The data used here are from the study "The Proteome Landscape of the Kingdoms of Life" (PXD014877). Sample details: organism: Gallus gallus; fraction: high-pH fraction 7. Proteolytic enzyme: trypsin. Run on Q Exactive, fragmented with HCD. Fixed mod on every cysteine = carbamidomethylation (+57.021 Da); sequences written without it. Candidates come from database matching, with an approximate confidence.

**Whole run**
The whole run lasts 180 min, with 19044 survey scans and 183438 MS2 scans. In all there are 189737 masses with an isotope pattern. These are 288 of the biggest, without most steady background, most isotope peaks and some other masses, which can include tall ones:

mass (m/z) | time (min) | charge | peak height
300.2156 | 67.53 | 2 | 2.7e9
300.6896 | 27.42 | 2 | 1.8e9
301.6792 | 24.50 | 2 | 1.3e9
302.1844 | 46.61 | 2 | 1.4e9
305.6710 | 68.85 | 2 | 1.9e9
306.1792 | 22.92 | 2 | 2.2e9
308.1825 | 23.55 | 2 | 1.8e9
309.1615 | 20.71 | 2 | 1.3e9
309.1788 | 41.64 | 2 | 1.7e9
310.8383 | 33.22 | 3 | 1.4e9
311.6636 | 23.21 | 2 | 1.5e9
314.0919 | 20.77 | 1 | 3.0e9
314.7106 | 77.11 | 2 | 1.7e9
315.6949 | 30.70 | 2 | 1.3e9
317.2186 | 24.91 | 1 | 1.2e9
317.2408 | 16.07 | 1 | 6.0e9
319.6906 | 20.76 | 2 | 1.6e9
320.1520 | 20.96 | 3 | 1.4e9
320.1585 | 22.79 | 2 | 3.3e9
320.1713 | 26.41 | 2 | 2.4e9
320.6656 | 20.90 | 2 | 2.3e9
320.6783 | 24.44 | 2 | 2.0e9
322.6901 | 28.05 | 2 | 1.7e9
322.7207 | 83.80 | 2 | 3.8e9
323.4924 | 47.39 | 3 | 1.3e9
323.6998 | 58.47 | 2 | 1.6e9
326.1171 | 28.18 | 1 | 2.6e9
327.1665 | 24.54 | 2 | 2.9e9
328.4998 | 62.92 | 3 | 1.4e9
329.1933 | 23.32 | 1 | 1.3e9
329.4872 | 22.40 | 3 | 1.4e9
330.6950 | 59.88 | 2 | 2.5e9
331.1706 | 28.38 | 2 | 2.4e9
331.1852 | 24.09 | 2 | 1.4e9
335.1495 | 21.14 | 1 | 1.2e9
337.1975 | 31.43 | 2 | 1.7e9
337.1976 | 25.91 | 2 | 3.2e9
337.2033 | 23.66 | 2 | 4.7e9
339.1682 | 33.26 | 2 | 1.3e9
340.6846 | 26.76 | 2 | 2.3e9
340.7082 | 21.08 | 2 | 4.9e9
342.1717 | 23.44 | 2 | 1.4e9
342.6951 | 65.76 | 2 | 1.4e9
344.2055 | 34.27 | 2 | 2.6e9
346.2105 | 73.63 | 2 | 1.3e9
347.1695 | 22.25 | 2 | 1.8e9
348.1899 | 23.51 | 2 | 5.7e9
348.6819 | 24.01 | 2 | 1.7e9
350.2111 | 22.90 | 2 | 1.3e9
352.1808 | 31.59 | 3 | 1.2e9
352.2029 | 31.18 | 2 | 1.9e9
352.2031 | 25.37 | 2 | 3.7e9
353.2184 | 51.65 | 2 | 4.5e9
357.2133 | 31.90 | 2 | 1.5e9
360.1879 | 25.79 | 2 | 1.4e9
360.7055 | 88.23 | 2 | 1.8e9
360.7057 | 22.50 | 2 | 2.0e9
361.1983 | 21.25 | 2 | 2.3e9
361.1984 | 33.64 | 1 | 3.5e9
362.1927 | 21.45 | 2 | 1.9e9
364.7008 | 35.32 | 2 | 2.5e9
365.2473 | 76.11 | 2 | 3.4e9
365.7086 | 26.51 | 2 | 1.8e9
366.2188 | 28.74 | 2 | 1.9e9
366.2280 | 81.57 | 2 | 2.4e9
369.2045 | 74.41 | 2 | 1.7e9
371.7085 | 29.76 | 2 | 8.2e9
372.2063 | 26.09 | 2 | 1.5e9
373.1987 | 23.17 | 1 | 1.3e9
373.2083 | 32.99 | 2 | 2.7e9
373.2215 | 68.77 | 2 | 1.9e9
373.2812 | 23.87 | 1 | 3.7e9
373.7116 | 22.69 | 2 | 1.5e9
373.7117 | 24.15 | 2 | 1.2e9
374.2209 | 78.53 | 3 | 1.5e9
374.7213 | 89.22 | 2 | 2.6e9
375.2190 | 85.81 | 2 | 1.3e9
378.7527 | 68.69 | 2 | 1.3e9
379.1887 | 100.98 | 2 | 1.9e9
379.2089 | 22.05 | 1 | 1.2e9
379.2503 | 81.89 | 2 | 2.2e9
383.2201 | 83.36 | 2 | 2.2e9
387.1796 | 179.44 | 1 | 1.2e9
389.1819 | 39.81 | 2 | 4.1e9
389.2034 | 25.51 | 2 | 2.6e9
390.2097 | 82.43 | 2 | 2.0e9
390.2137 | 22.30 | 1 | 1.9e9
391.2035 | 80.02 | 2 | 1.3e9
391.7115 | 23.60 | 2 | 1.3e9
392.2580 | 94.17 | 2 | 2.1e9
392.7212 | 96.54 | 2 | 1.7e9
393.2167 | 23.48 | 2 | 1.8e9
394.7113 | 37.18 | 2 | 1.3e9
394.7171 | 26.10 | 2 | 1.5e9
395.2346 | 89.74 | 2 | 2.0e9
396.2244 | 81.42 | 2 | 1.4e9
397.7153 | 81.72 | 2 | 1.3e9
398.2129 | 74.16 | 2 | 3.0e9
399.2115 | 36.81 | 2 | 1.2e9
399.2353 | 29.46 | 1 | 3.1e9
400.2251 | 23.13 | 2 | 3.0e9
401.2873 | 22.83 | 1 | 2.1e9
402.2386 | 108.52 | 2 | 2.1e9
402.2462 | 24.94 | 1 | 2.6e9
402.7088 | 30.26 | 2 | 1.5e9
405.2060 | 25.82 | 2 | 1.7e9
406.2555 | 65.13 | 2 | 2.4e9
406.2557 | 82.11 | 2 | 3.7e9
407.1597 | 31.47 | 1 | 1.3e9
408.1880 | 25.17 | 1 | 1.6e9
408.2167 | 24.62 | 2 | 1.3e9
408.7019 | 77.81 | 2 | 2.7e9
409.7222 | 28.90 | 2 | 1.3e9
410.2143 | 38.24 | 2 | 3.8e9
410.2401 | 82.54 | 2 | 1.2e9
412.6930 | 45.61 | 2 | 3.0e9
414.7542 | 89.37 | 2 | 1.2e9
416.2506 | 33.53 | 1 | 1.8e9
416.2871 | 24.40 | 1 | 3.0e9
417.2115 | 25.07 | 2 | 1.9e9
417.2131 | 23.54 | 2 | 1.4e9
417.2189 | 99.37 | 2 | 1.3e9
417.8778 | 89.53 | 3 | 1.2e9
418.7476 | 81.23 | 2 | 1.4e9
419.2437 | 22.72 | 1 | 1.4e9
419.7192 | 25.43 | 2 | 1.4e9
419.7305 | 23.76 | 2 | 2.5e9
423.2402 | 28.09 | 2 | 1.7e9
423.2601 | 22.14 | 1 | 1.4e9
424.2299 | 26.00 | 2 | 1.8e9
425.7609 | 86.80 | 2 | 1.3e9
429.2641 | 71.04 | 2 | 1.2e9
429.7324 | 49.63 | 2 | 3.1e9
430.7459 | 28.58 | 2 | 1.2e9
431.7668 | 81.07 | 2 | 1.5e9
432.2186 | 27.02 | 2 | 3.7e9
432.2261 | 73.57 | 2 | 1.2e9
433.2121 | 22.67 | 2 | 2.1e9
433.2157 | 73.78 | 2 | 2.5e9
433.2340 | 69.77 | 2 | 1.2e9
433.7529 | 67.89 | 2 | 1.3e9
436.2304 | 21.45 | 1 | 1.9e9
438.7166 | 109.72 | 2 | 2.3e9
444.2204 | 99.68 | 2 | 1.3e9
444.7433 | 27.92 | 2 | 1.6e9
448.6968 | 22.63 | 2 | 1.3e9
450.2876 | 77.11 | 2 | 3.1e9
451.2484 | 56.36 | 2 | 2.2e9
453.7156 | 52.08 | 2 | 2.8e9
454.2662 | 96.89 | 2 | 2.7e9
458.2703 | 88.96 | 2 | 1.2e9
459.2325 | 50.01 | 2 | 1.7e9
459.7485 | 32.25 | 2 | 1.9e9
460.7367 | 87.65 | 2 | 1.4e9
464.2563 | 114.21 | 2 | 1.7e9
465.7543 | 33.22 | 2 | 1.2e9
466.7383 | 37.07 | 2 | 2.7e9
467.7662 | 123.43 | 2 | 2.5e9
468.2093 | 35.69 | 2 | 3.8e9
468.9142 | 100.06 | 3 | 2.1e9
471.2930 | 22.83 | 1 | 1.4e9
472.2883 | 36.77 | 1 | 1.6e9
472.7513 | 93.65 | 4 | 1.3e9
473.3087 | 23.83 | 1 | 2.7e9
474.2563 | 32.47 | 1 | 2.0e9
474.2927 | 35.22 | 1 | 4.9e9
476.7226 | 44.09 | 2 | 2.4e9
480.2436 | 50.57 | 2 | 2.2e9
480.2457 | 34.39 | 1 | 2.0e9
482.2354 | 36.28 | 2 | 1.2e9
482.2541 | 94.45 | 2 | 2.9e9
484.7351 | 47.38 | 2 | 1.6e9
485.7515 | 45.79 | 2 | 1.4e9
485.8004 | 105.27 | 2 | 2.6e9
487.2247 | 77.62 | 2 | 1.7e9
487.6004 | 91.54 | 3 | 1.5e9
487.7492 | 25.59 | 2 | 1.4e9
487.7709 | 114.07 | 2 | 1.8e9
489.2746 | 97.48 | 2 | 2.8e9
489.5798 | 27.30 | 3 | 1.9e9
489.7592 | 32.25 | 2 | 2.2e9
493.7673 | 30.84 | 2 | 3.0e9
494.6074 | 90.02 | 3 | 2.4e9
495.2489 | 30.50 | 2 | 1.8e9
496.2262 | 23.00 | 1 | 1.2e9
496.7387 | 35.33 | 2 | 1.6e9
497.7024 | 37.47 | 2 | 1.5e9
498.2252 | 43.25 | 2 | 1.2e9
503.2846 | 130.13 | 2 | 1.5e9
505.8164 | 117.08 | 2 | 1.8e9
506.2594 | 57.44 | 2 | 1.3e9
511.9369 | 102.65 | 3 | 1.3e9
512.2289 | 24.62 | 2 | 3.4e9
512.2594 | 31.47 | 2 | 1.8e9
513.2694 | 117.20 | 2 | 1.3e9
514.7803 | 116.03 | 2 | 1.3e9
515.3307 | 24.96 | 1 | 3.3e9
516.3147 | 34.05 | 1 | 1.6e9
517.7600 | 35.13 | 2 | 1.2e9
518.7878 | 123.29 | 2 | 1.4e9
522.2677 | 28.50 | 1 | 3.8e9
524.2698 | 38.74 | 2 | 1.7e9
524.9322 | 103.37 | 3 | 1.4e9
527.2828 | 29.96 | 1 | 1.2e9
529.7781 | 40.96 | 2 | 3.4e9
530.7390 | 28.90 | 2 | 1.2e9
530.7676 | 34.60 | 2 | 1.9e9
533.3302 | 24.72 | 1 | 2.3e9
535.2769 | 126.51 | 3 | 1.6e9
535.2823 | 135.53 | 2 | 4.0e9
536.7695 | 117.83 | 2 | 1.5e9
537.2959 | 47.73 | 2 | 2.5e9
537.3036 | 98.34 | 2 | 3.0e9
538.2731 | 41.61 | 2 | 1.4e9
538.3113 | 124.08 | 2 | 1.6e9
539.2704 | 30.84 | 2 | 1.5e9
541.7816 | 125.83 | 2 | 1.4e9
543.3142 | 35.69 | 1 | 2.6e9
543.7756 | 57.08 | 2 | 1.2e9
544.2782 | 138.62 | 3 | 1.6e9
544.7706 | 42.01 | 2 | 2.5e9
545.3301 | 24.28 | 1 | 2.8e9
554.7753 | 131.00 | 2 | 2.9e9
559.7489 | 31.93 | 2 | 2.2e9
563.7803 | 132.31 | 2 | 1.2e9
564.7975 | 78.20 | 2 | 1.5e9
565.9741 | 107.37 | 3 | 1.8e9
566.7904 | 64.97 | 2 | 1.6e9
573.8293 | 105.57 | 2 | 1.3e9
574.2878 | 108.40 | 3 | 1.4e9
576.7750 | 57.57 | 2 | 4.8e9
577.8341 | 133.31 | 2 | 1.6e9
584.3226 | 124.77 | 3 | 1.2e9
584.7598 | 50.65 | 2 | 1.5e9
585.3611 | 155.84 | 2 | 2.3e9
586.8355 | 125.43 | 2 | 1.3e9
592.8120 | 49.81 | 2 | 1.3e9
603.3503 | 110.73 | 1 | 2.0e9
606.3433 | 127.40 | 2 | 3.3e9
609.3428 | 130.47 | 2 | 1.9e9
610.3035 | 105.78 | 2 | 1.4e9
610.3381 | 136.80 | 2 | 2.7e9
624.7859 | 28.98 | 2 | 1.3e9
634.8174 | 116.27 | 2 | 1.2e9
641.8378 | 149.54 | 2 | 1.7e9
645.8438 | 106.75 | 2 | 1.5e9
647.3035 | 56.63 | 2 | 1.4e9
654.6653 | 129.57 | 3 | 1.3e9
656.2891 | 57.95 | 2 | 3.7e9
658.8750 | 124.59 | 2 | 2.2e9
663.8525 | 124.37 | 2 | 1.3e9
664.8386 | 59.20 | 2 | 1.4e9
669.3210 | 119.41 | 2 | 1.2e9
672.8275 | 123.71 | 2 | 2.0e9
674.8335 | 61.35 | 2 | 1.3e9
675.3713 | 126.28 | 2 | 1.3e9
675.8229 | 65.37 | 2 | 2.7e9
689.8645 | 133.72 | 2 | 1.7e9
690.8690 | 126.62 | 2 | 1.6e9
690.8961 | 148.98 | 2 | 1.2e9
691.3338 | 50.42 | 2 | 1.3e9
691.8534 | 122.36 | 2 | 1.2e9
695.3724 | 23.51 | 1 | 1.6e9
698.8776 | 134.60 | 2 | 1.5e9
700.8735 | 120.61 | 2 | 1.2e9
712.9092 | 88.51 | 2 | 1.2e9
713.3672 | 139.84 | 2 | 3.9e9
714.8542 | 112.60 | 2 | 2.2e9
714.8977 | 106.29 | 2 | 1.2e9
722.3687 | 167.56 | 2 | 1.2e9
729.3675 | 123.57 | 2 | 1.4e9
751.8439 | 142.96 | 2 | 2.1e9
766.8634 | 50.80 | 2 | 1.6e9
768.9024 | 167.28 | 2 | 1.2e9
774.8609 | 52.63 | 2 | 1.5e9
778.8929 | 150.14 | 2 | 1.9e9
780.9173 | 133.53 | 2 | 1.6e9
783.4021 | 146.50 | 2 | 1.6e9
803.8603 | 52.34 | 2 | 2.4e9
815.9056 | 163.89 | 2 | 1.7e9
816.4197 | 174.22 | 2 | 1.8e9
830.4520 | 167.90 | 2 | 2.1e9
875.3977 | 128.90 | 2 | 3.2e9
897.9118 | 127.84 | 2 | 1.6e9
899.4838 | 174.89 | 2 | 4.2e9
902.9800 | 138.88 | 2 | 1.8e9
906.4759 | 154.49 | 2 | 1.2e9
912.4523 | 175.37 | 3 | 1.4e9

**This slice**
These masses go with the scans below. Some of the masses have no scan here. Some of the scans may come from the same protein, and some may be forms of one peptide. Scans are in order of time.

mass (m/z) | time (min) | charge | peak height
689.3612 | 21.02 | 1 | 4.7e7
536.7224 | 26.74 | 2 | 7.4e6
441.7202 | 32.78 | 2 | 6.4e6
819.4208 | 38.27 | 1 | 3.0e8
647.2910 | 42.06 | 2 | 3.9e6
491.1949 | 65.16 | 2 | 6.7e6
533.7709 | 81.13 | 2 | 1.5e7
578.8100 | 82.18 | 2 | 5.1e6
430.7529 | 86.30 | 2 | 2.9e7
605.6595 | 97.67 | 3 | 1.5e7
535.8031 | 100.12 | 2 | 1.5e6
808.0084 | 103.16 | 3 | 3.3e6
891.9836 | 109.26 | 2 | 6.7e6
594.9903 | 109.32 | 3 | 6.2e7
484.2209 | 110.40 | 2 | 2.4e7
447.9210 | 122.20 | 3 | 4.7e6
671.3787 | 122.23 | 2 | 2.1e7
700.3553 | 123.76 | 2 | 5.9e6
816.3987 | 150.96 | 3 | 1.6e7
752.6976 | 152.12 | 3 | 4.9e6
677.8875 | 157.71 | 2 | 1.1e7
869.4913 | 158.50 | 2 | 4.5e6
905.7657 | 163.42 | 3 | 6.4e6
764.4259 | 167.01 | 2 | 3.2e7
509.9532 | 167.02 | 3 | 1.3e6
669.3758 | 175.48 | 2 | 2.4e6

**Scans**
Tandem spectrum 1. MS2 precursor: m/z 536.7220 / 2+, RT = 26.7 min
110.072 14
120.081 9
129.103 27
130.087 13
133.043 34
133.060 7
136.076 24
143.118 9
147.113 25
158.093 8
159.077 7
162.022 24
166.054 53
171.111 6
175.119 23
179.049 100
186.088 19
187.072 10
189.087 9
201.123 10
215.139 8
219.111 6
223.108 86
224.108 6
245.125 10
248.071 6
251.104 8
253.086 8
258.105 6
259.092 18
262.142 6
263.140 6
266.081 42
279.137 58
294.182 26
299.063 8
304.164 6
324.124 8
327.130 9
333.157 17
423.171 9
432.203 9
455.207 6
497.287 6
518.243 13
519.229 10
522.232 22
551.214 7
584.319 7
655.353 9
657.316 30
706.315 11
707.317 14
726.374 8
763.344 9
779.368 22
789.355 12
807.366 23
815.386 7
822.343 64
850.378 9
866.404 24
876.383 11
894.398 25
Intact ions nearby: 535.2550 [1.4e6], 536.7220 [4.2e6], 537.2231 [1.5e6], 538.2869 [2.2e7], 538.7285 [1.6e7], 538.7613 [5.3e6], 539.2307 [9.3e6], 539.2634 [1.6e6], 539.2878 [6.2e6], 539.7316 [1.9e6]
Putative peptide: SYDRPSTSC
Conf.: 99%
Other possibilities: none
Peak labels:
179.049,y(1)
223.108,a(2)
822.343,y(7)
266.081,y(2)
133.043,imm C(cam)
894.398,b(8)
136.076,imm Y
866.404,a(8)
807.366,b(7)
779.368,a(7)
522.232,b(4)
707.317,y(6)
789.355,b(7)-18
706.315,b(6)
876.383,b(8)-18
251.104,b(2)
551.214,y(5)
248.071,y(2)-18

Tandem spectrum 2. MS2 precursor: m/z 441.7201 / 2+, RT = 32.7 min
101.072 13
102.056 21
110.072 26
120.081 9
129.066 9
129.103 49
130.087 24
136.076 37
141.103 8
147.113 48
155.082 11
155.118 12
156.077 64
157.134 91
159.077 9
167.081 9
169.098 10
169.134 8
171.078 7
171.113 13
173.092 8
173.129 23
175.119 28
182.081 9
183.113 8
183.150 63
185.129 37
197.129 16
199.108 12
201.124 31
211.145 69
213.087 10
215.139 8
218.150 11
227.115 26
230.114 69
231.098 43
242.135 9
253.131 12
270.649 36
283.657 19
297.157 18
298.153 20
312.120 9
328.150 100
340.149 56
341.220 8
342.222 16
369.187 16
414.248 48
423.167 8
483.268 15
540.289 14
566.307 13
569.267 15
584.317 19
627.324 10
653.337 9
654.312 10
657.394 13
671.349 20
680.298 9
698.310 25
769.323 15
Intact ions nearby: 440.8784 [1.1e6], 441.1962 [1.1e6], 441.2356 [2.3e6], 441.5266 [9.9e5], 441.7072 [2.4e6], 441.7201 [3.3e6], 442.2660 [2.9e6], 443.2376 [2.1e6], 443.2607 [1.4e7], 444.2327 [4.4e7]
Putative peptide: ALEEAAAAH
Conf.: 99%
Other possibilities: none
Peak labels:
157.134,a(2)
156.077,y(1)
185.129,b(2)
227.115,y(2)
110.072,imm H
698.310,y(7)
102.056,imm E
298.153,y(3)
369.187,y(4)
569.267,y(6)
680.298,y(7)-18

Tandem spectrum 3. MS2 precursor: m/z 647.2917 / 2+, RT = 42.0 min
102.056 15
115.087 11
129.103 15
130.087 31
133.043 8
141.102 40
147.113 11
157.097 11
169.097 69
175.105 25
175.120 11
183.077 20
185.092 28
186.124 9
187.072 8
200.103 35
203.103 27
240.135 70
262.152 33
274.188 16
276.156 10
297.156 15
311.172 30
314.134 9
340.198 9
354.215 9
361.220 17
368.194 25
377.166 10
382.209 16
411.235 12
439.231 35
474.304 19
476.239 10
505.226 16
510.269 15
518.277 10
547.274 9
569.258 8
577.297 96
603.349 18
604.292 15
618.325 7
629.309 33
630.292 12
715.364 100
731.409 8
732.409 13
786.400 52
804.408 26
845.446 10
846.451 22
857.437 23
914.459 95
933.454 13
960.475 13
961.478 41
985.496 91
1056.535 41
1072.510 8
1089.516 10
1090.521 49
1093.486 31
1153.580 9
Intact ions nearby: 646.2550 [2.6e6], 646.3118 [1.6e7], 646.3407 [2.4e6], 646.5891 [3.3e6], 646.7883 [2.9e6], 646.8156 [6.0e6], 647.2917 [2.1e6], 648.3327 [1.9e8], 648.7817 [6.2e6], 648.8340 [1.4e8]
Putative peptide: AQCESIVQDDK via the M+1 peak
Conf.: 99%
Other possibilities: none
Peak labels:
786.400,y(7)-18
200.103,b(2)
130.087,y(1)-17
1093.486,y(9)
804.408,y(7)
183.077,b(2)-17
505.226,y(4)
102.056,imm E
604.292,y(5)
129.103,y(1)-18
933.454,y(8)
147.113,y(1)
377.166,y(3)
133.043,imm C(cam)

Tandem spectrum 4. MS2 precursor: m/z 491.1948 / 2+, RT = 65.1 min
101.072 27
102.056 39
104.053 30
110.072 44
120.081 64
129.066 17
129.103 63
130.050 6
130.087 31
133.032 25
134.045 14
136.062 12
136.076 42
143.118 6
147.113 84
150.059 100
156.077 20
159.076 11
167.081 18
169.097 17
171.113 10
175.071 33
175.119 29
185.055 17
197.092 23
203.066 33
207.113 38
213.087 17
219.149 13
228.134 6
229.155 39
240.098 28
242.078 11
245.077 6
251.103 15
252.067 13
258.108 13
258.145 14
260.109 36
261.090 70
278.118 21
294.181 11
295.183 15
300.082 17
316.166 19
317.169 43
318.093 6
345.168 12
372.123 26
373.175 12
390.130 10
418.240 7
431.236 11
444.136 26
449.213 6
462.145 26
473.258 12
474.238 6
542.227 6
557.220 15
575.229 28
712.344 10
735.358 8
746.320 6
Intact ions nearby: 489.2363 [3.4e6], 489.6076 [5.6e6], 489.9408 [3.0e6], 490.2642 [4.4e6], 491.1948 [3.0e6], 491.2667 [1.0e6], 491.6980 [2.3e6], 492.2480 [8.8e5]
Putative peptide: DSDSGLEQM
Conf.: 99%
Other possibilities: none
Peak labels:
150.059,y(1)
261.090,y(2)-17
102.056,imm E
175.071,a(2)
203.066,b(2)
104.053,imm M
575.229,b(6)
101.072,imm Q
444.136,b(5)-18
462.145,b(5)
278.118,y(2)
300.082,b(3)-18
185.055,b(2)-18
557.220,b(6)-18
258.145,internal SGL
390.130,y(3)-17
318.093,b(3)

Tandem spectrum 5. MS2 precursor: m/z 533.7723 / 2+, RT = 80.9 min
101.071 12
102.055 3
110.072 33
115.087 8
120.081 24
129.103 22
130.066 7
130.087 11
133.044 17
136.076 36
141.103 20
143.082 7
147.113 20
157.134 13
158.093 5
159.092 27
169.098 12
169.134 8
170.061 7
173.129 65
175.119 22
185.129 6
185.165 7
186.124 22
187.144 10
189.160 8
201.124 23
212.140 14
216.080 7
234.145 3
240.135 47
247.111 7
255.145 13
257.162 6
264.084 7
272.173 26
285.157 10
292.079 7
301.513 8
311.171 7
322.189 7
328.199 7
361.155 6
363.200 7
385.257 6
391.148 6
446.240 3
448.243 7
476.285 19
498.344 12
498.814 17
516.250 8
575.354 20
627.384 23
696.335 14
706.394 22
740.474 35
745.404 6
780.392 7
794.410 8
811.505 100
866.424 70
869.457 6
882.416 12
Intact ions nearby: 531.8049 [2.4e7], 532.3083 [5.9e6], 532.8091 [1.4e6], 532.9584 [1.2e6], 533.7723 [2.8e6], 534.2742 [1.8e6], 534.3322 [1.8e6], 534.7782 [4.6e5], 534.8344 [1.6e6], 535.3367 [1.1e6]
Putative peptide: TVCMVLTSR
Conf.: 99%
Other possibilities: none
Peak labels:
866.424,y(7)
173.129,a(2)
201.124,b(2)
175.119,y(1)
706.394,y(6)
575.354,y(5)
476.285,y(4)
133.044,imm C(cam)
363.200,y(3)
391.148,internal VCM
361.155,b(3)
158.093,y(1)-17
Likely interfering peptide: QKALELLPR (2+, m/z 534.33): b(2) 257.162, y(2) 272.173, b(3) 328.199, y(3) 385.257, y(4) 498.344, y(5) 627.384, y(6) 740.474, y(7) 811.505

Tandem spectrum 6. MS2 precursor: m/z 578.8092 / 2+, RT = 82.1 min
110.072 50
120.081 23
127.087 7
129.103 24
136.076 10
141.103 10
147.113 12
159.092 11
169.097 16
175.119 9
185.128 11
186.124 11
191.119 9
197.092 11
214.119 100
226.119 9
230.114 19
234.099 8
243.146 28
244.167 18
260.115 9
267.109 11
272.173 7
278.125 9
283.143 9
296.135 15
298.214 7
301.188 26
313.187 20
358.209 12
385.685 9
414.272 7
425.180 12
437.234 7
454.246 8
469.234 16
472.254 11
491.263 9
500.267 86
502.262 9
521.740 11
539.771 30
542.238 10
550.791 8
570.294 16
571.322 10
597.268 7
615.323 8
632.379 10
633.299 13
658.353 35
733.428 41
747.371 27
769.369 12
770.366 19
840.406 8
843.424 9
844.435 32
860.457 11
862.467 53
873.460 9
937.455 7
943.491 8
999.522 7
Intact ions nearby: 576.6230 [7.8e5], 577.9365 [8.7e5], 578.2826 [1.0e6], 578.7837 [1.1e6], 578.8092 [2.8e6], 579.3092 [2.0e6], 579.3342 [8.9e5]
Putative peptide: VNVWSVNKPN
Conf.: 99%
Other possibilities: none
Peak labels:
214.119,b(2)
658.353,y(6)
844.435,y(7)
313.187,b(3)
230.114,y(2)
570.294,precursor-17^2
358.209,y(3)
159.092,imm W
472.254,y(4)
186.124,a(2)
197.092,b(2)-17
571.322,y(5)

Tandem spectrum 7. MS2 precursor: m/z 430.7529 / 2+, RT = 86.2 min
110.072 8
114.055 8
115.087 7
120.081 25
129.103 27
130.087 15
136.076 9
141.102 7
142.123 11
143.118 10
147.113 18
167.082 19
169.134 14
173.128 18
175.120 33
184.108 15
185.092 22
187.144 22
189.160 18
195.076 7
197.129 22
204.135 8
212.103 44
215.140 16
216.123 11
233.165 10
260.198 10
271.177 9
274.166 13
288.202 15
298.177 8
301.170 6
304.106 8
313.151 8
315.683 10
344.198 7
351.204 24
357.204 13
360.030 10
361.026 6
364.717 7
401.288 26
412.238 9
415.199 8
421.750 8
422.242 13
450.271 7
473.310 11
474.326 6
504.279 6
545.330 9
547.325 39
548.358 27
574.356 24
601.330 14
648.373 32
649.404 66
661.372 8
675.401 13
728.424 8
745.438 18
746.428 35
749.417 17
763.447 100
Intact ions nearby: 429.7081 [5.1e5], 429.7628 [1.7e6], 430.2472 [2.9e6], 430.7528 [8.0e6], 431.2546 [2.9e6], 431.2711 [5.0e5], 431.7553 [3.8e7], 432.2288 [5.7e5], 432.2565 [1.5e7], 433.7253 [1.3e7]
Putative peptide: PNTFIIR
Conf.: 99%
Other possibilities: none
Peak labels:
763.447,y(6)
649.404,y(5)
212.103,b(2)
746.428,y(6)-17
175.120,y(1)
548.358,y(4)
401.288,y(3)
120.081,imm F
745.438,y(6)-18
184.108,a(2)
288.202,y(2)
422.242,precursor-17^2
271.177,y(2)-17
313.151,b(3)
421.750,precursor-18^2
195.076,b(2)-17

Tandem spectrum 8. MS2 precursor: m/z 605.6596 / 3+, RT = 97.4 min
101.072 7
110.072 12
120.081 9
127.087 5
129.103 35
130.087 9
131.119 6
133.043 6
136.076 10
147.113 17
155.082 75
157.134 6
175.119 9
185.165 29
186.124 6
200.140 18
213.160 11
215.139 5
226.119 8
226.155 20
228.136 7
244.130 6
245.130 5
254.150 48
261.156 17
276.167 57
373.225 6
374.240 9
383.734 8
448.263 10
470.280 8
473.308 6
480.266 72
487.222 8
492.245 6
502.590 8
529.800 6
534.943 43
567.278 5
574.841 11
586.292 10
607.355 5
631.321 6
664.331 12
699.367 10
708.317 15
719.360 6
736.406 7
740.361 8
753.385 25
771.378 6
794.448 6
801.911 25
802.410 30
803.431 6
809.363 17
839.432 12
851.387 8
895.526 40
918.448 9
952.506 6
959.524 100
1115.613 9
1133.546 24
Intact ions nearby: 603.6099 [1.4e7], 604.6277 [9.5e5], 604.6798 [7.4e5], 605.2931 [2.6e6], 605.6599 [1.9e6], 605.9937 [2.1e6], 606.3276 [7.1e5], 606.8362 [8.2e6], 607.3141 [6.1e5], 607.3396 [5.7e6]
Putative peptide: LVPPFKPQVTSETDTR
Conf.: 99%
Other possibilities: none
Peak labels:
276.167,y(2)
534.943,y(14)^3
802.410,y(14)^2 M+1
185.165,a(2)
801.911,y(14)^2
753.385,y(13)^2
1133.546,y(10)
809.363,y(7)
708.317,y(6)
213.160,b(2)
120.081,imm F
175.119,y(1)
470.280,internal PPFK
502.590,y(13)^3
101.072,imm Q
631.321,y(11)^2
373.225,internal PFK
492.245,y(4)
567.278,y(10)^2

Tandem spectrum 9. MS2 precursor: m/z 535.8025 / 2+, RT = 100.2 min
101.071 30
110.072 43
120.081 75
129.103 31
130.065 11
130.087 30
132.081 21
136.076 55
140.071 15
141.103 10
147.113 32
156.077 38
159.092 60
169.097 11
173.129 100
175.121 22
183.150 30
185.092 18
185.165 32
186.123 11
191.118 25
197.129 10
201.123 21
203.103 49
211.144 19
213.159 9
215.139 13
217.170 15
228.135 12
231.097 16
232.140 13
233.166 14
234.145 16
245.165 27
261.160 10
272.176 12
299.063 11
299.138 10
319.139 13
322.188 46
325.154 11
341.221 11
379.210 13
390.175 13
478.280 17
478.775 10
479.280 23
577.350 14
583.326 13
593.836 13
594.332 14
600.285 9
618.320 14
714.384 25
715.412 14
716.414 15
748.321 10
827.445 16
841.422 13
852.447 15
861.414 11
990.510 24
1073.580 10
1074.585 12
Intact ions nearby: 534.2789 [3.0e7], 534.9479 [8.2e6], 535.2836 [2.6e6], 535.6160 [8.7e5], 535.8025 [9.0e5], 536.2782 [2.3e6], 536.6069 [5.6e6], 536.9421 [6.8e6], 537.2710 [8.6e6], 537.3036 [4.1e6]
Putative peptide: LVQLQVAYH
Conf.: 60%
Other possibilities: none
Peak labels:
136.076,imm Y
110.072,imm H
156.077,y(1)
185.165,a(2)
101.071,imm Q
390.175,y(3)
319.139,y(2)
841.422,y(7)-17
341.221,b(3)
213.159,b(2)
600.285,y(5)-17

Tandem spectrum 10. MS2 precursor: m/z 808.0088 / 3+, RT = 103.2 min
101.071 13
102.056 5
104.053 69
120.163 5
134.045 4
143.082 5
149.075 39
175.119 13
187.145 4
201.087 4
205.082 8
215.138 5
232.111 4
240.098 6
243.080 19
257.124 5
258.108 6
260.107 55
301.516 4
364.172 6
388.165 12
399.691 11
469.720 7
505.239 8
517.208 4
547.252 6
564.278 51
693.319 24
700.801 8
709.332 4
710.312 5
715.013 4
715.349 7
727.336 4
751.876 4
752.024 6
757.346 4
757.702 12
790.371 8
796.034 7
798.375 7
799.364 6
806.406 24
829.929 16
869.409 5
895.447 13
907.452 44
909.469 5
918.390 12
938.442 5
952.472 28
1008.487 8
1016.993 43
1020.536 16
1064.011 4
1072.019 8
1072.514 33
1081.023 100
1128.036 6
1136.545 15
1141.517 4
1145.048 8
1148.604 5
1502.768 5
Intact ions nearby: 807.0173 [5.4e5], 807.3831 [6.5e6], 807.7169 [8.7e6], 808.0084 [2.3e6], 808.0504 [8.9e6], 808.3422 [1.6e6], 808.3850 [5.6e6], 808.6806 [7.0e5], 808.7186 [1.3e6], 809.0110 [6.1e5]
Putative peptide: unidentified

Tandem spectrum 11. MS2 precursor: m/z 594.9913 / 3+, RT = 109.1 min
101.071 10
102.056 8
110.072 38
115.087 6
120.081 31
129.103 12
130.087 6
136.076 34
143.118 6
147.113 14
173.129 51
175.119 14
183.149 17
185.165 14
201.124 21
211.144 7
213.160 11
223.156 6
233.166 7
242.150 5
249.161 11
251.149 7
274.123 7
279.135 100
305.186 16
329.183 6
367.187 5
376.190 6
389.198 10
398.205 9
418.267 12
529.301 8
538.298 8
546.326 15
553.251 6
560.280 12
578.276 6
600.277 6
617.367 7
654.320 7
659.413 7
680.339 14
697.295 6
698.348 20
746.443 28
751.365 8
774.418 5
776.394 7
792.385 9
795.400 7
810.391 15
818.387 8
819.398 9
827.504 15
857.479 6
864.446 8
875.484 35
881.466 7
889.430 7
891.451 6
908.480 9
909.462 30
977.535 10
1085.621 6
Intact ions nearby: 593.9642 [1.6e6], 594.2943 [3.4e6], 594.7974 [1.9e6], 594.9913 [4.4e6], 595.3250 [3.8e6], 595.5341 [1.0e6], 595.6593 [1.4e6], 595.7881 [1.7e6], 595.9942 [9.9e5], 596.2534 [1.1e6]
Putative peptide: SLTGHTTPIESLQISAK
Conf.: 99%
Other possibilities: none
Peak labels:
173.129,a(2)
110.072,imm H
875.484,y(8)
746.443,y(7)
201.124,b(2)
698.348,b(7)
305.186,y(3)
546.326,y(5)
680.339,b(7)-18
147.113,y(1)
129.103,y(1)-18
418.267,y(4)
389.198,b(8)-18^2
101.071,imm Q
398.205,b(8)^2
908.480,b(9)
102.056,imm E
529.301,y(5)-17
659.413,y(6)
795.400,b(8)
130.087,y(1)-17
857.479,y(8)-18
1085.621,y(10)
329.183,internal SLQ

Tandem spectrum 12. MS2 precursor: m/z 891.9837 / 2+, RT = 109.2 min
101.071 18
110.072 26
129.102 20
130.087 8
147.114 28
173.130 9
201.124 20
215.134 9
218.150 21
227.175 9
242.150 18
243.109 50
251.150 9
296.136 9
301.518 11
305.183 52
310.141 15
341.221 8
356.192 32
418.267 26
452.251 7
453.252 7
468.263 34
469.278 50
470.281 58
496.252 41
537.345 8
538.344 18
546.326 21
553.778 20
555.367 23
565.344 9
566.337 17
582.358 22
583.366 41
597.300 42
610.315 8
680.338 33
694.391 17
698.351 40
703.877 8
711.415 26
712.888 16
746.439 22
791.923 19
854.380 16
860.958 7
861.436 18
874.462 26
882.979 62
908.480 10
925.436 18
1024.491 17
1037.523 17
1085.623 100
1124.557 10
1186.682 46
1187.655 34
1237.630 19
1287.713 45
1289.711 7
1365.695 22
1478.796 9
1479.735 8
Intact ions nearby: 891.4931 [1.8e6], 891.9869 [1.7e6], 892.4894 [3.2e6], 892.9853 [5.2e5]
The same neutral mass as scan 11, in a different charge state and at about the same time. Shared peaks include that scan's b(7), b(9), y(1), y(3), y(4), y(5), y(7) and y(10).
Putative peptide: SLTGHTTPIESLQISAK
Conf.: 99%
Other possibilities: none
Peak labels:
1085.623,y(10)
882.979,precursor-18^2
305.183,y(3)
1186.682,y(11)
1287.713,y(12)
597.300,b(6)
496.252,b(5)
698.351,b(7)
680.338,b(7)-18
147.114,y(1)
418.267,y(4)
110.072,imm H
746.439,y(7)
1365.695,b(13)
218.150,y(2)
546.326,y(5)
201.124,b(2)
553.778,b(11)-18^2
129.102,y(1)-18
791.923,y(15)^2
1237.630,b(12)
242.150,internal LQ
101.071,imm Q
1037.523,b(10)
712.888,y(13)^2
908.480,b(9)
1124.557,b(11)
1478.796,b(14)
173.130,a(2)
296.136,internal TGH
610.315,b(12)-18^2
130.087,y(1)-17
703.877,y(13)-18^2

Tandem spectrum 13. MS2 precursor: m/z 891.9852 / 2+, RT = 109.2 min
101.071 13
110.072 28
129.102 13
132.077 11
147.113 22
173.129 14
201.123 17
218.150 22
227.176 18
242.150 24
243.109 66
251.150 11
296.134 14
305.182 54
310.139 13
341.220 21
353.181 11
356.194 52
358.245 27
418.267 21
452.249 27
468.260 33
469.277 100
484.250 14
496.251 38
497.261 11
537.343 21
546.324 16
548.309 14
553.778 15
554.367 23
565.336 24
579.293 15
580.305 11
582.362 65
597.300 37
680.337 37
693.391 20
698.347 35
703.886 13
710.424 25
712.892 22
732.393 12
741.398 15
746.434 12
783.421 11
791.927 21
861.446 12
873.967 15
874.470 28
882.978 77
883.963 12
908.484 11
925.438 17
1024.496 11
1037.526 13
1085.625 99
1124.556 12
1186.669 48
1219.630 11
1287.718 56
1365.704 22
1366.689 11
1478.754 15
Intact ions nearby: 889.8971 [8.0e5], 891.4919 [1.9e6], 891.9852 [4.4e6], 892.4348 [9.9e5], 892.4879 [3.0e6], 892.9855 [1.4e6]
The same precursor as scan 12 and at about the same time. Shared peaks include that scan's y(4), y(5), y(7), y(10), y(11), y(12), y(13)^2 and y(15)^2.
Putative peptide: SLTGHTTPIESLQISAK
Conf.: 99%
Other possibilities: none
Peak labels:
1085.625,y(10)
882.978,precursor-18^2
1287.718,y(12)
305.182,y(3)
1186.669,y(11)
496.251,b(5)
597.300,b(6)
680.337,b(7)-18
698.347,b(7)
468.260,a(5)
110.072,imm H
242.150,internal LQ
712.892,y(13)^2
147.113,y(1)
1365.704,b(13)
218.150,y(2)
418.267,y(4)
791.927,y(15)^2
201.123,b(2)
546.324,y(5)
579.293,b(6)-18
553.778,b(11)-18^2
741.398,y(14)^2
173.129,a(2)
296.134,internal TGH
703.886,y(13)-18^2
1037.526,b(10)
101.071,imm Q
129.102,y(1)-18
732.393,y(14)-18^2
1124.556,b(11)
746.434,y(7)
1219.630,b(12)-18
908.484,b(9)

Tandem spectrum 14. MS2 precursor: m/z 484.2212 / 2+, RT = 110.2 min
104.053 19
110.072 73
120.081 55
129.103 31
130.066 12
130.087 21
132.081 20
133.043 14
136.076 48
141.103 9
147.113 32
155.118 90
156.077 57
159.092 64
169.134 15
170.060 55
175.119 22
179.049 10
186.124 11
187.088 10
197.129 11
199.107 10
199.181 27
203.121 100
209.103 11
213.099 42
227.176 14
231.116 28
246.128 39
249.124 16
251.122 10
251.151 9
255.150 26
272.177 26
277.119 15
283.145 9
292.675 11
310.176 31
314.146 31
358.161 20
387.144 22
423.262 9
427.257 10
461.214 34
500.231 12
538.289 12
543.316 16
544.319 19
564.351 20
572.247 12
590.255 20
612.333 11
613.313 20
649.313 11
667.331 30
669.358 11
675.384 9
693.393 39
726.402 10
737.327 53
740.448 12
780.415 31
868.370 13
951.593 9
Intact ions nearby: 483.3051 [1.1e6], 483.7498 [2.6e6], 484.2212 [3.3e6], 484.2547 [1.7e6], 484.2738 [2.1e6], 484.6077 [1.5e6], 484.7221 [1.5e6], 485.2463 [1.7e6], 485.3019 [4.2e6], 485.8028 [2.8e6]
Putative peptide: VMFEFTGH
Conf.: 99%
Other possibilities: none
Peak labels:
203.121,a(2)
110.072,imm H
156.077,y(1)
120.081,imm F
737.327,y(6)
213.099,y(2)
461.214,y(4)
314.146,y(3)
231.116,b(2)
590.255,y(5)
104.053,imm M
868.370,y(7)
572.247,y(5)-18

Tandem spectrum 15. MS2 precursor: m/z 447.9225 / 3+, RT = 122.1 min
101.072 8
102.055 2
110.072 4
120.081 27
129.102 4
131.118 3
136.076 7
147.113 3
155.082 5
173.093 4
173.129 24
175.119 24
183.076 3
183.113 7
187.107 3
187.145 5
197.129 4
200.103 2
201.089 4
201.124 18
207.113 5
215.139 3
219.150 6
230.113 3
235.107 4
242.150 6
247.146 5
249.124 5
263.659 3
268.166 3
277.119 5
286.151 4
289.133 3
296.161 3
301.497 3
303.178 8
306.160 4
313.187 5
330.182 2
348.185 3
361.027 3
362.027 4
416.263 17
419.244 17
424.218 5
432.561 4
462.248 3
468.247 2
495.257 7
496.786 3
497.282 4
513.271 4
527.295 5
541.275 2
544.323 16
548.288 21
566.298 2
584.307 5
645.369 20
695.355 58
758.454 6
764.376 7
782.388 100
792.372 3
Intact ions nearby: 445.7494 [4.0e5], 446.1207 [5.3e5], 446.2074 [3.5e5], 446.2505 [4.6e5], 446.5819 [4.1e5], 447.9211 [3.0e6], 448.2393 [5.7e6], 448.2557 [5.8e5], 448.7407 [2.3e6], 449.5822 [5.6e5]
Putative peptide: EALQAALTQLQR
Conf.: 99%
Other possibilities: none
Peak labels:
175.119,y(1)
645.369,y(5)
416.263,y(3)
544.323,y(4)
101.072,imm Q
303.178,y(2)
495.257,b(5)-18
758.454,y(6)
584.307,b(6)
424.218,b(4)-18
527.295,y(4)-17
313.187,internal ALQ
513.271,b(5)
286.151,y(2)-17
201.089,b(2)
173.093,a(2)
296.161,b(3)-18
183.076,b(2)-18
566.298,b(6)-18
102.055,a(1)

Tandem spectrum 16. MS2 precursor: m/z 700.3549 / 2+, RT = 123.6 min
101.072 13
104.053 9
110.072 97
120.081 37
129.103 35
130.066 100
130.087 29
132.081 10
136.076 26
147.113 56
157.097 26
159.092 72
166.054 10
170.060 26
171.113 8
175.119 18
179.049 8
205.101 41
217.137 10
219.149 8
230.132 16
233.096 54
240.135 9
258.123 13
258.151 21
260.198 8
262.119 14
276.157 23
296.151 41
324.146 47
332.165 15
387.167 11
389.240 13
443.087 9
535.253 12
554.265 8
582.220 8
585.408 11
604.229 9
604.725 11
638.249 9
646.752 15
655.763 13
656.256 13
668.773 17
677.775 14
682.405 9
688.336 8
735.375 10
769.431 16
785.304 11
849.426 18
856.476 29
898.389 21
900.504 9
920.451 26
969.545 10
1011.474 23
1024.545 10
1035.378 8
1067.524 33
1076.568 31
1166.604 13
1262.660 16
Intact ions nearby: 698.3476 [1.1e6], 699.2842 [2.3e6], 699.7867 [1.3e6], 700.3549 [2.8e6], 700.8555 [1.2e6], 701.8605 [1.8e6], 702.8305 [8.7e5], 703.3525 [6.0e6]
Putative peptide: HWSDVCLLIEK
Conf.: 99%
Other possibilities: none
Peak labels:
110.072,imm H
159.092,imm W
147.113,y(1)
324.146,b(2)
296.151,a(2)
129.103,y(1)-18
1076.568,y(9)
130.087,y(1)-17
1011.474,b(8)
276.157,y(2)
898.389,b(7)
389.240,y(3)
785.304,b(6)

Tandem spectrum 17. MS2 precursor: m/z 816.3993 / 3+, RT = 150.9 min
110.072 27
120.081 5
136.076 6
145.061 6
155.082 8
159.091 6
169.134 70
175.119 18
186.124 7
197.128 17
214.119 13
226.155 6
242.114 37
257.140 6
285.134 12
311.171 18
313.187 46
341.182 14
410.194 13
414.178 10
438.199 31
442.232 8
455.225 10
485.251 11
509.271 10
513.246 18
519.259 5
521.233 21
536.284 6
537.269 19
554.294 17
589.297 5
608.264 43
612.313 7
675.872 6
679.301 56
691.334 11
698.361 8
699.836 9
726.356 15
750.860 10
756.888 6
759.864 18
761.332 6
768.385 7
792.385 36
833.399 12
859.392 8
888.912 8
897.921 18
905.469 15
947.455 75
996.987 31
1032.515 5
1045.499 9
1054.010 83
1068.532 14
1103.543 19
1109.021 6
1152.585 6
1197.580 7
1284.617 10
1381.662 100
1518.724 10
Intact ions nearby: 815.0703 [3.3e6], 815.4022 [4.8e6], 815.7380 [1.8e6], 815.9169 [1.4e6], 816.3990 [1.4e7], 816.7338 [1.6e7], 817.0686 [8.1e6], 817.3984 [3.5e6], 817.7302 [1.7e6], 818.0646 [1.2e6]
Putative peptide: SGPVNVVEFHPSEYLLASGSSDR
Conf.: 99%
Other possibilities: none
Peak labels:
1381.662,y(13)
1054.010,y(19)^2
947.455,y(17)^2
169.134,internal PV-28
679.301,y(7)
313.187,a(4)
608.264,y(6)
242.114,b(3)
792.385,y(8)
438.199,b(5)-17
996.987,y(18)^2
110.072,imm H
521.233,y(5)
537.269,b(6)-17
1103.543,y(20)^2
759.864,y(14)^2
897.921,y(16)^2
311.171,internal PVN
175.119,y(1)
513.246,internal VEFH
554.294,b(6)
197.128,internal PV
905.469,y(9)
1068.532,y(10)
341.182,b(4)
214.119,a(3)
285.134,internal FH
833.399,y(15)^2
691.334,y(13)^2
1518.724,y(14)
1284.617,y(12)
750.860,y(14)-18^2
414.178,internal EFH
455.225,b(5)
1045.499,y(19)-17^2
155.082,internal GP
888.912,y(16)-18^2
442.232,internal NVVE
768.385,y(21)^3
1197.580,y(11)
136.076,imm Y
536.284,b(6)-18
145.061,b(2)
257.140,internal FH-28
120.081,imm F

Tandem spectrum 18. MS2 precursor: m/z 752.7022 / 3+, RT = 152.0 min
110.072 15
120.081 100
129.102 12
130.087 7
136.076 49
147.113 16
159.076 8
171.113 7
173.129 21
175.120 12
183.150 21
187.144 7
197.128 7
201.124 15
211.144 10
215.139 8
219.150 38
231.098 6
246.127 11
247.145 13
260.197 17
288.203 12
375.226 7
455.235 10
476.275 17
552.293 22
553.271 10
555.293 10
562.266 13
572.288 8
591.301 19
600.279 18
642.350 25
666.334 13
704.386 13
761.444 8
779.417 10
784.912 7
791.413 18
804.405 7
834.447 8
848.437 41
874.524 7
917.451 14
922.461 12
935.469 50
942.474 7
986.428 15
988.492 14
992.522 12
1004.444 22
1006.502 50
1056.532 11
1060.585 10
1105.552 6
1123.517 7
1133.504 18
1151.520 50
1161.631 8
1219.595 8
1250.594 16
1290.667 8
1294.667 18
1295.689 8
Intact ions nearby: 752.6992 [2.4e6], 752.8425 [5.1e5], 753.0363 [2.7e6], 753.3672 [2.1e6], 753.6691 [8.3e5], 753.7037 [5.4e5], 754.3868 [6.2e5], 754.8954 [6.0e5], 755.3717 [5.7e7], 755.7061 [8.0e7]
Putative peptide: SLDFHPYGSFVASGSLDTDIK
Conf.: 99%
Other possibilities: none
Peak labels:
120.081,imm F
1151.520,b(10)
935.469,y(9)
1006.502,y(10)
136.076,imm Y
848.437,y(8)
219.150,internal FV-28
1004.444,b(9)
173.129,a(2)
591.301,y(5)
600.279,b(5)
1133.504,b(10)-18
791.413,y(7)
260.197,y(2)
476.275,y(4)
1250.594,b(11)
147.113,y(1)
110.072,imm H
986.428,b(9)-18
201.124,b(2)
988.492,y(10)-18
917.451,y(9)-18
247.145,internal FV
704.386,y(6)
129.102,y(1)-18
572.288,a(5)
159.076,internal AS
171.113,internal VA
375.226,y(3)
1123.517,a(10)
130.087,y(1)-17

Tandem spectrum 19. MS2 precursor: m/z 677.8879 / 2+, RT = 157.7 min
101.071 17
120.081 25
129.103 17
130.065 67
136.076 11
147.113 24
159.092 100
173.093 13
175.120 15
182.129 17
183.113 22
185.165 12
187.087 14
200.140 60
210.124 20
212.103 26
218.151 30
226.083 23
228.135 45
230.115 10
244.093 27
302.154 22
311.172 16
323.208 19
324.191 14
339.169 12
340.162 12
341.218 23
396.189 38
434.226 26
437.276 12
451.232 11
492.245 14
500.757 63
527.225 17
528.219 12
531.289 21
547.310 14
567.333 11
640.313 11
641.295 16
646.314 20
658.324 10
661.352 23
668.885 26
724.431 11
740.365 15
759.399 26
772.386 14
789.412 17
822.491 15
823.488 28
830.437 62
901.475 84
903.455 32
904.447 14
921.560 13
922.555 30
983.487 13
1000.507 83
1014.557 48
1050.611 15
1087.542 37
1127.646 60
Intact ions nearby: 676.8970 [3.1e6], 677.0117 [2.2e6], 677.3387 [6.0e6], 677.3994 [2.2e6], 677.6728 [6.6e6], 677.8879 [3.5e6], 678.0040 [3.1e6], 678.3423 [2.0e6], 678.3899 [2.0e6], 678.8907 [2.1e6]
Putative peptide: QVLLAALDEINR
Conf.: 99%
Other possibilities: none
Peak labels:
901.475,y(8)
830.437,y(7)
1127.646,y(10)
200.140,a(2)
1014.557,y(9)
228.135,b(2)
668.885,precursor-18^2
759.399,y(6)
341.218,b(3)
531.289,y(4)
210.124,b(2)-18
646.314,y(5)
323.208,b(3)-18
101.071,a(1)
175.120,y(1)
324.191,b(3)-17
437.276,b(4)-17
Likely interfering peptide: ENLGMLVWSPNQNLSEAK (3+, m/z 677.34): y(1) 147.113, y(2) 218.151, b(2) 244.093, y(4) 434.226, y(5) 547.310, b(6) 658.324, y(6) 661.352, y(7) 789.412, y(8) 903.455, y(9) 1000.507, y(10) 1087.542

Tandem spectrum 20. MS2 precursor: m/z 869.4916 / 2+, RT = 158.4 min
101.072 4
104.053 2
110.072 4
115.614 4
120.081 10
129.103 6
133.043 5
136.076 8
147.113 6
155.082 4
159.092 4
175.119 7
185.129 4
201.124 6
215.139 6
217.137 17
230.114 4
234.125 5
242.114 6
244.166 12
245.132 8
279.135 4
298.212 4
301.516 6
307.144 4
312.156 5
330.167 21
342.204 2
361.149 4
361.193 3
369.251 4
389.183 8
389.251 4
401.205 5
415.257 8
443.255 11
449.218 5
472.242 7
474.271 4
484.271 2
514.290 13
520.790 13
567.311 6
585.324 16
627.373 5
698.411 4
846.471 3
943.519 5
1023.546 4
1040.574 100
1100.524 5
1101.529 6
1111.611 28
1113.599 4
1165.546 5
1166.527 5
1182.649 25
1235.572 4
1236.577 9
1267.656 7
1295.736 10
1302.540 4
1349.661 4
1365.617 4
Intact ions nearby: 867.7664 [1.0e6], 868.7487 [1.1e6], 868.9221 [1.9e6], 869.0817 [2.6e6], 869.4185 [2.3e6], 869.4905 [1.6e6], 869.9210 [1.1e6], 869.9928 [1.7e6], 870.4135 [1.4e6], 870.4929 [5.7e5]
Putative peptide: ITDILAAPPSVGVDITR
Conf.: 99%
Other possibilities: none
Peak labels:
1040.574,y(10)
1111.611,y(11)
1182.649,y(12)
330.167,b(3)
520.790,y(10)^2
443.255,b(4)
1295.736,y(13)
415.257,a(4)
175.119,y(1)
215.139,b(2)
943.519,y(9)
627.373,b(6)
312.156,b(3)-18
298.212,internal ILA
389.251,y(3)
1023.546,y(10)-17
369.251,internal ILAA
185.129,internal LA
698.411,b(7)
846.471,y(8)
342.204,internal DIL

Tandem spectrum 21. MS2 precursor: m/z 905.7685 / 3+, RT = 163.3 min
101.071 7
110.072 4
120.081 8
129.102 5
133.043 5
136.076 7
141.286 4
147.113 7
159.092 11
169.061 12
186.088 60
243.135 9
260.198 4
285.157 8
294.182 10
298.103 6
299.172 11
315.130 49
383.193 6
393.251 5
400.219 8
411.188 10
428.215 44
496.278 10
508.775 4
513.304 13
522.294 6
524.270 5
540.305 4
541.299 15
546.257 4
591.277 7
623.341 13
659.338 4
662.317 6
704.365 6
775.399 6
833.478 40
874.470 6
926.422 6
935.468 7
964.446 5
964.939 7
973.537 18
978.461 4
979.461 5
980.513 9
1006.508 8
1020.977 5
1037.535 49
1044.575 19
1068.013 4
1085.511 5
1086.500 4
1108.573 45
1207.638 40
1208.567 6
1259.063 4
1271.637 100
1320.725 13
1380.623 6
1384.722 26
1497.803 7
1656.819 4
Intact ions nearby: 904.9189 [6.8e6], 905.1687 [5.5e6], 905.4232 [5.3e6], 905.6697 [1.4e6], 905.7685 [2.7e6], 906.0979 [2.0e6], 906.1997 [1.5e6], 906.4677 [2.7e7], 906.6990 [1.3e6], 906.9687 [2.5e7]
Putative peptide: ANICSLDFHPYGSFVASGSLDTDIK via the M+1 peak
Conf.: 75%
Other possibilities: none
Peak labels:
186.088,b(2)
169.061,b(2)-17
299.172,b(3)
1006.508,y(10)
120.081,imm F
136.076,imm Y
147.113,y(1)
935.468,y(9)
1208.567,y(22)^2
133.043,imm C(cam)
129.102,y(1)-18
1656.819,y(16)
260.198,y(2)
110.072,imm H

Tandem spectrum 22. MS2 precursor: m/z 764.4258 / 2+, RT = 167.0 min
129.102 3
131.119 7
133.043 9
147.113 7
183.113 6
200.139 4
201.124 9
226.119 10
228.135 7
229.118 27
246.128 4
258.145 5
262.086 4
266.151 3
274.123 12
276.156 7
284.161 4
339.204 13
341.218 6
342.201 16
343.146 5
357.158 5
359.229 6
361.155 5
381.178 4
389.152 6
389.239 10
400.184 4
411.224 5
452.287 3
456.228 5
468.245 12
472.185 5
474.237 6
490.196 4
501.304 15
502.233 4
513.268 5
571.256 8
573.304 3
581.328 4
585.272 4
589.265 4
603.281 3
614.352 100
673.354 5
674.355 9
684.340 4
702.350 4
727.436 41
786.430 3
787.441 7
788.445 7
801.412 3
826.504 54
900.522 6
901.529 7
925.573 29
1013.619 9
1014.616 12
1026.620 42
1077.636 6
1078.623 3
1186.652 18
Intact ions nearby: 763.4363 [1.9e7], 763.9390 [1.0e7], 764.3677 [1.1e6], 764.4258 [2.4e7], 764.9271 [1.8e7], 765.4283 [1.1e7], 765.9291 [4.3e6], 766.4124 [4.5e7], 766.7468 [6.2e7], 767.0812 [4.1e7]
Putative peptide: LDLCTVVLPQIEK
Conf.: 99%
Other possibilities: none
Peak labels:
614.352,y(5)
826.504,y(7)
1026.620,y(9)
727.436,y(6)
925.573,y(8)
229.118,b(2)
1186.652,y(10)
342.201,b(3)
339.204,internal LPQ
468.245,internal PQIE
274.123,internal LC
226.119,internal PQ
389.239,y(3)
201.124,a(2)
674.355,a(6)
133.043,imm C(cam)
276.156,y(2)
147.113,y(1)
474.237,a(4)
389.152,internal DLC
361.155,internal CTV
343.146,internal CTV-18
258.145,y(2)-18
262.086,internal CT
684.340,b(6)-18
585.272,b(5)-18
702.350,b(6)
502.233,b(4)
246.128,internal LC-28
490.196,internal DLCT
801.412,b(7)
603.281,b(5)
129.102,y(1)-18
452.287,internal LPQI
Likely interfering peptide: GDINILLIGDPSVAK (2+, m/z 762.93): b(4) 400.184, y(5) 501.304, b(5) 513.268, y(7) 673.354

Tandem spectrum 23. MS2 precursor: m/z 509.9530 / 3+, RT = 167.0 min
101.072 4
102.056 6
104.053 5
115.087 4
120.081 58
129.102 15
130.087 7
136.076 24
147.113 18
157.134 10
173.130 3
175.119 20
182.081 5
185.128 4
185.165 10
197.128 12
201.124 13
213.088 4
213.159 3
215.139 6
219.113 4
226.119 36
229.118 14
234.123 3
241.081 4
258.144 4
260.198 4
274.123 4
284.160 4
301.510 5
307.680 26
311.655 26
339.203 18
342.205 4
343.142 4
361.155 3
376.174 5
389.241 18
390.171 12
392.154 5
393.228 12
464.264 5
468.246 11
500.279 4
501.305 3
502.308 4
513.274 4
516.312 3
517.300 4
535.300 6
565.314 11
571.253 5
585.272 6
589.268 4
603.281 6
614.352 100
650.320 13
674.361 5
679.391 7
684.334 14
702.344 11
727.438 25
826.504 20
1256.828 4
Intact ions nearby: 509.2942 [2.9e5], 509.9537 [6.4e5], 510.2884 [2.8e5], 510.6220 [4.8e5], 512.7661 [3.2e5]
The same neutral mass as scan 22, in a different charge state and at about the same time. Recurring here: scan 22's b(3), b(5), b(6), y(1), y(3), y(5), y(6) and y(7).
Putative peptide: LDLCTVVLPQIEK
Conf.: 99%
Other possibilities: none
Peak labels:
614.352,y(5)
226.119,internal PQ
307.680,y(5)^2
727.438,y(6)
826.504,y(7)
389.241,y(3)
147.113,y(1)
339.203,internal LPQ
129.102,y(1)-18
229.118,b(2)
684.334,b(6)-18
201.124,a(2)
702.344,b(6)
468.246,internal PQIE
185.165,internal VL-28
130.087,y(1)-17
102.056,imm E
603.281,b(5)
585.272,b(5)-18
101.072,imm Q
517.300,y(4)
342.205,b(3)
500.279,y(4)-17
343.142,internal CTV-18
258.144,y(2)-18
274.123,internal LC
213.159,internal VL
361.155,internal CTV

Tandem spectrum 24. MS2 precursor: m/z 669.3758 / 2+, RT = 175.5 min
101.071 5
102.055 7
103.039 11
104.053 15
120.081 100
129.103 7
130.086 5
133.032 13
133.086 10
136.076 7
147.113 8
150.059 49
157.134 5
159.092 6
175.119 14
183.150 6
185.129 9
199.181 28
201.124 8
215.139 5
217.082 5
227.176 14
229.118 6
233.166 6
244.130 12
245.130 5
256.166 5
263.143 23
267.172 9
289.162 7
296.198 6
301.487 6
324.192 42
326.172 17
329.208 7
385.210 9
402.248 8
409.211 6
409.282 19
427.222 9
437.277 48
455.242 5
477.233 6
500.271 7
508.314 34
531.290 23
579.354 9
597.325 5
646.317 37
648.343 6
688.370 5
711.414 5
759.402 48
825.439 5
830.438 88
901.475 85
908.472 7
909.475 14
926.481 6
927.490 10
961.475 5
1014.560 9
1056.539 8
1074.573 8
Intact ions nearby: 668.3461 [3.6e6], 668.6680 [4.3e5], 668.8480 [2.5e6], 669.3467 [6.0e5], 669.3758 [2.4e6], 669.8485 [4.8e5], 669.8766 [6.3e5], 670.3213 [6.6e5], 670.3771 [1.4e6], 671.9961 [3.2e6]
Compared with scan 19, this peptide measures about 17.02 Da lighter. Recurring here: that scan's y(1), y(4), y(5), y(6), y(7), y(8) and y(9). Shifted by that mass: scan 19's b(3) to 324.192.
Putative peptide: [-17.0265]-QVLLAALDEINR
Conf.: 99%
Other possibilities: none
Peak labels:
830.438,y(7)
901.475,y(8)
437.277,b(4)
759.402,y(6)
324.192,b(3)
646.317,y(5)
508.314,b(5)
199.181,internal LL-28
531.290,y(4)
409.282,a(4)
175.119,y(1)
227.176,internal LL
185.129,internal LA
1014.560,y(9)
579.354,b(6)
402.248,y(3)
201.124,internal LD-28
289.162,y(2)
102.055,imm E
229.118,internal LD
296.198,a(3)
256.166,internal LAA
101.071,imm Q
157.134,internal LA-28

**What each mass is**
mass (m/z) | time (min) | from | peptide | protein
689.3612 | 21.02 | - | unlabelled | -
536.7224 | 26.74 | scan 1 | SYDRPSTSC | KATNB1
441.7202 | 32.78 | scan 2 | ALEEAAAAH | IKBKG
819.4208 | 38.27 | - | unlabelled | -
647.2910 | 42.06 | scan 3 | AQCESIVQDDK via the M+1 peak | TRIM59
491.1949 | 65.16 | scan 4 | DSDSGLEQM | MLF2
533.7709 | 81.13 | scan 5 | TVCMVLTSR | KATNB1
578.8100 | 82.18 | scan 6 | VNVWSVNKPN | KATNB1
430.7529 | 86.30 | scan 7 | PNTFIIR | AKT3 (or a close relative)
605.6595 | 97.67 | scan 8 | LVPPFKPQVTSETDTR | AKT3
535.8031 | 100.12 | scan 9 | LVQLQVAYH (uncertain) | IKBKG, if the peptide is right
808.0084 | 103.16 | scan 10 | unlabelled | -
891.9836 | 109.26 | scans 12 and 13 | SLTGHTTPIESLQISAK | KATNB1
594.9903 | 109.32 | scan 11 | SLTGHTTPIESLQISAK | KATNB1
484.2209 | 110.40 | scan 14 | VMFEFTGH | KATNB1
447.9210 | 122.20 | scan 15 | EALQAALTQLQR | IKBKG
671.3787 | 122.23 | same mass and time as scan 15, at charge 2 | EALQAALTQLQR | IKBKG
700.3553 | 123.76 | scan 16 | HWSDVCLLIEK | TRIM59
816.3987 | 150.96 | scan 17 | SGPVNVVEFHPSEYLLASGSSDR | KATNB1
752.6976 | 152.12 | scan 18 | SLDFHPYGSFVASGSLDTDIK | KATNB1
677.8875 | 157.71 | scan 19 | QVLLAALDEINR | TRIM59
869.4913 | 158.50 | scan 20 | ITDILAAPPSVGVDITR | KATNB1
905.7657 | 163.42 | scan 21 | ANICSLDFHPYGSFVASGSLDTDIK via the M+1 peak (uncertain) | KATNB1, if the peptide is right
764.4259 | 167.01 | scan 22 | LDLCTVVLPQIEK | KATNB1
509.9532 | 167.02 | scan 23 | LDLCTVVLPQIEK | KATNB1
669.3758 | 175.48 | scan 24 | [-17.0265]-QVLLAALDEINR | TRIM59

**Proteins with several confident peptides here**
- Scans 1, 5, 6, 11, 12, 13, 14, 17, 18, 20, 22 and 23: 9 peptides of Katanin p80 WD40 repeat-containing subunit B1 (KATNB1, Q5ZIU8). These scans cover residues 45-54, 58-74, 110-130, 181-211, 335-343, 499-507, 555-567 and 595-611 of its 657 residues. Scan 21 may belong here too.
- Scans 2 and 15: 2 peptides of NF-kappa-B essential modulator (IKBKG, A0A8V0WZH6). These scans cover residues 398-406 and 540-551 of its 604 residues. Scan 9 may belong here too.
- Scans 3, 16, 19 and 24: 3 peptides of Tripartite motif-containing protein 59 (TRIM59, Q5ZMD4). These scans cover residues 156-166, 172-182 and 201-212 of its 408 residues.
- Scans 7 and 8: 2 peptides of RAC-gamma serine/threonine-protein kinase (AKT3, Q9Y243, Homo sapiens). These scans cover residues 69-75 and 418-433 of its 479 residues. 1 of the peptides could also come from a close relative.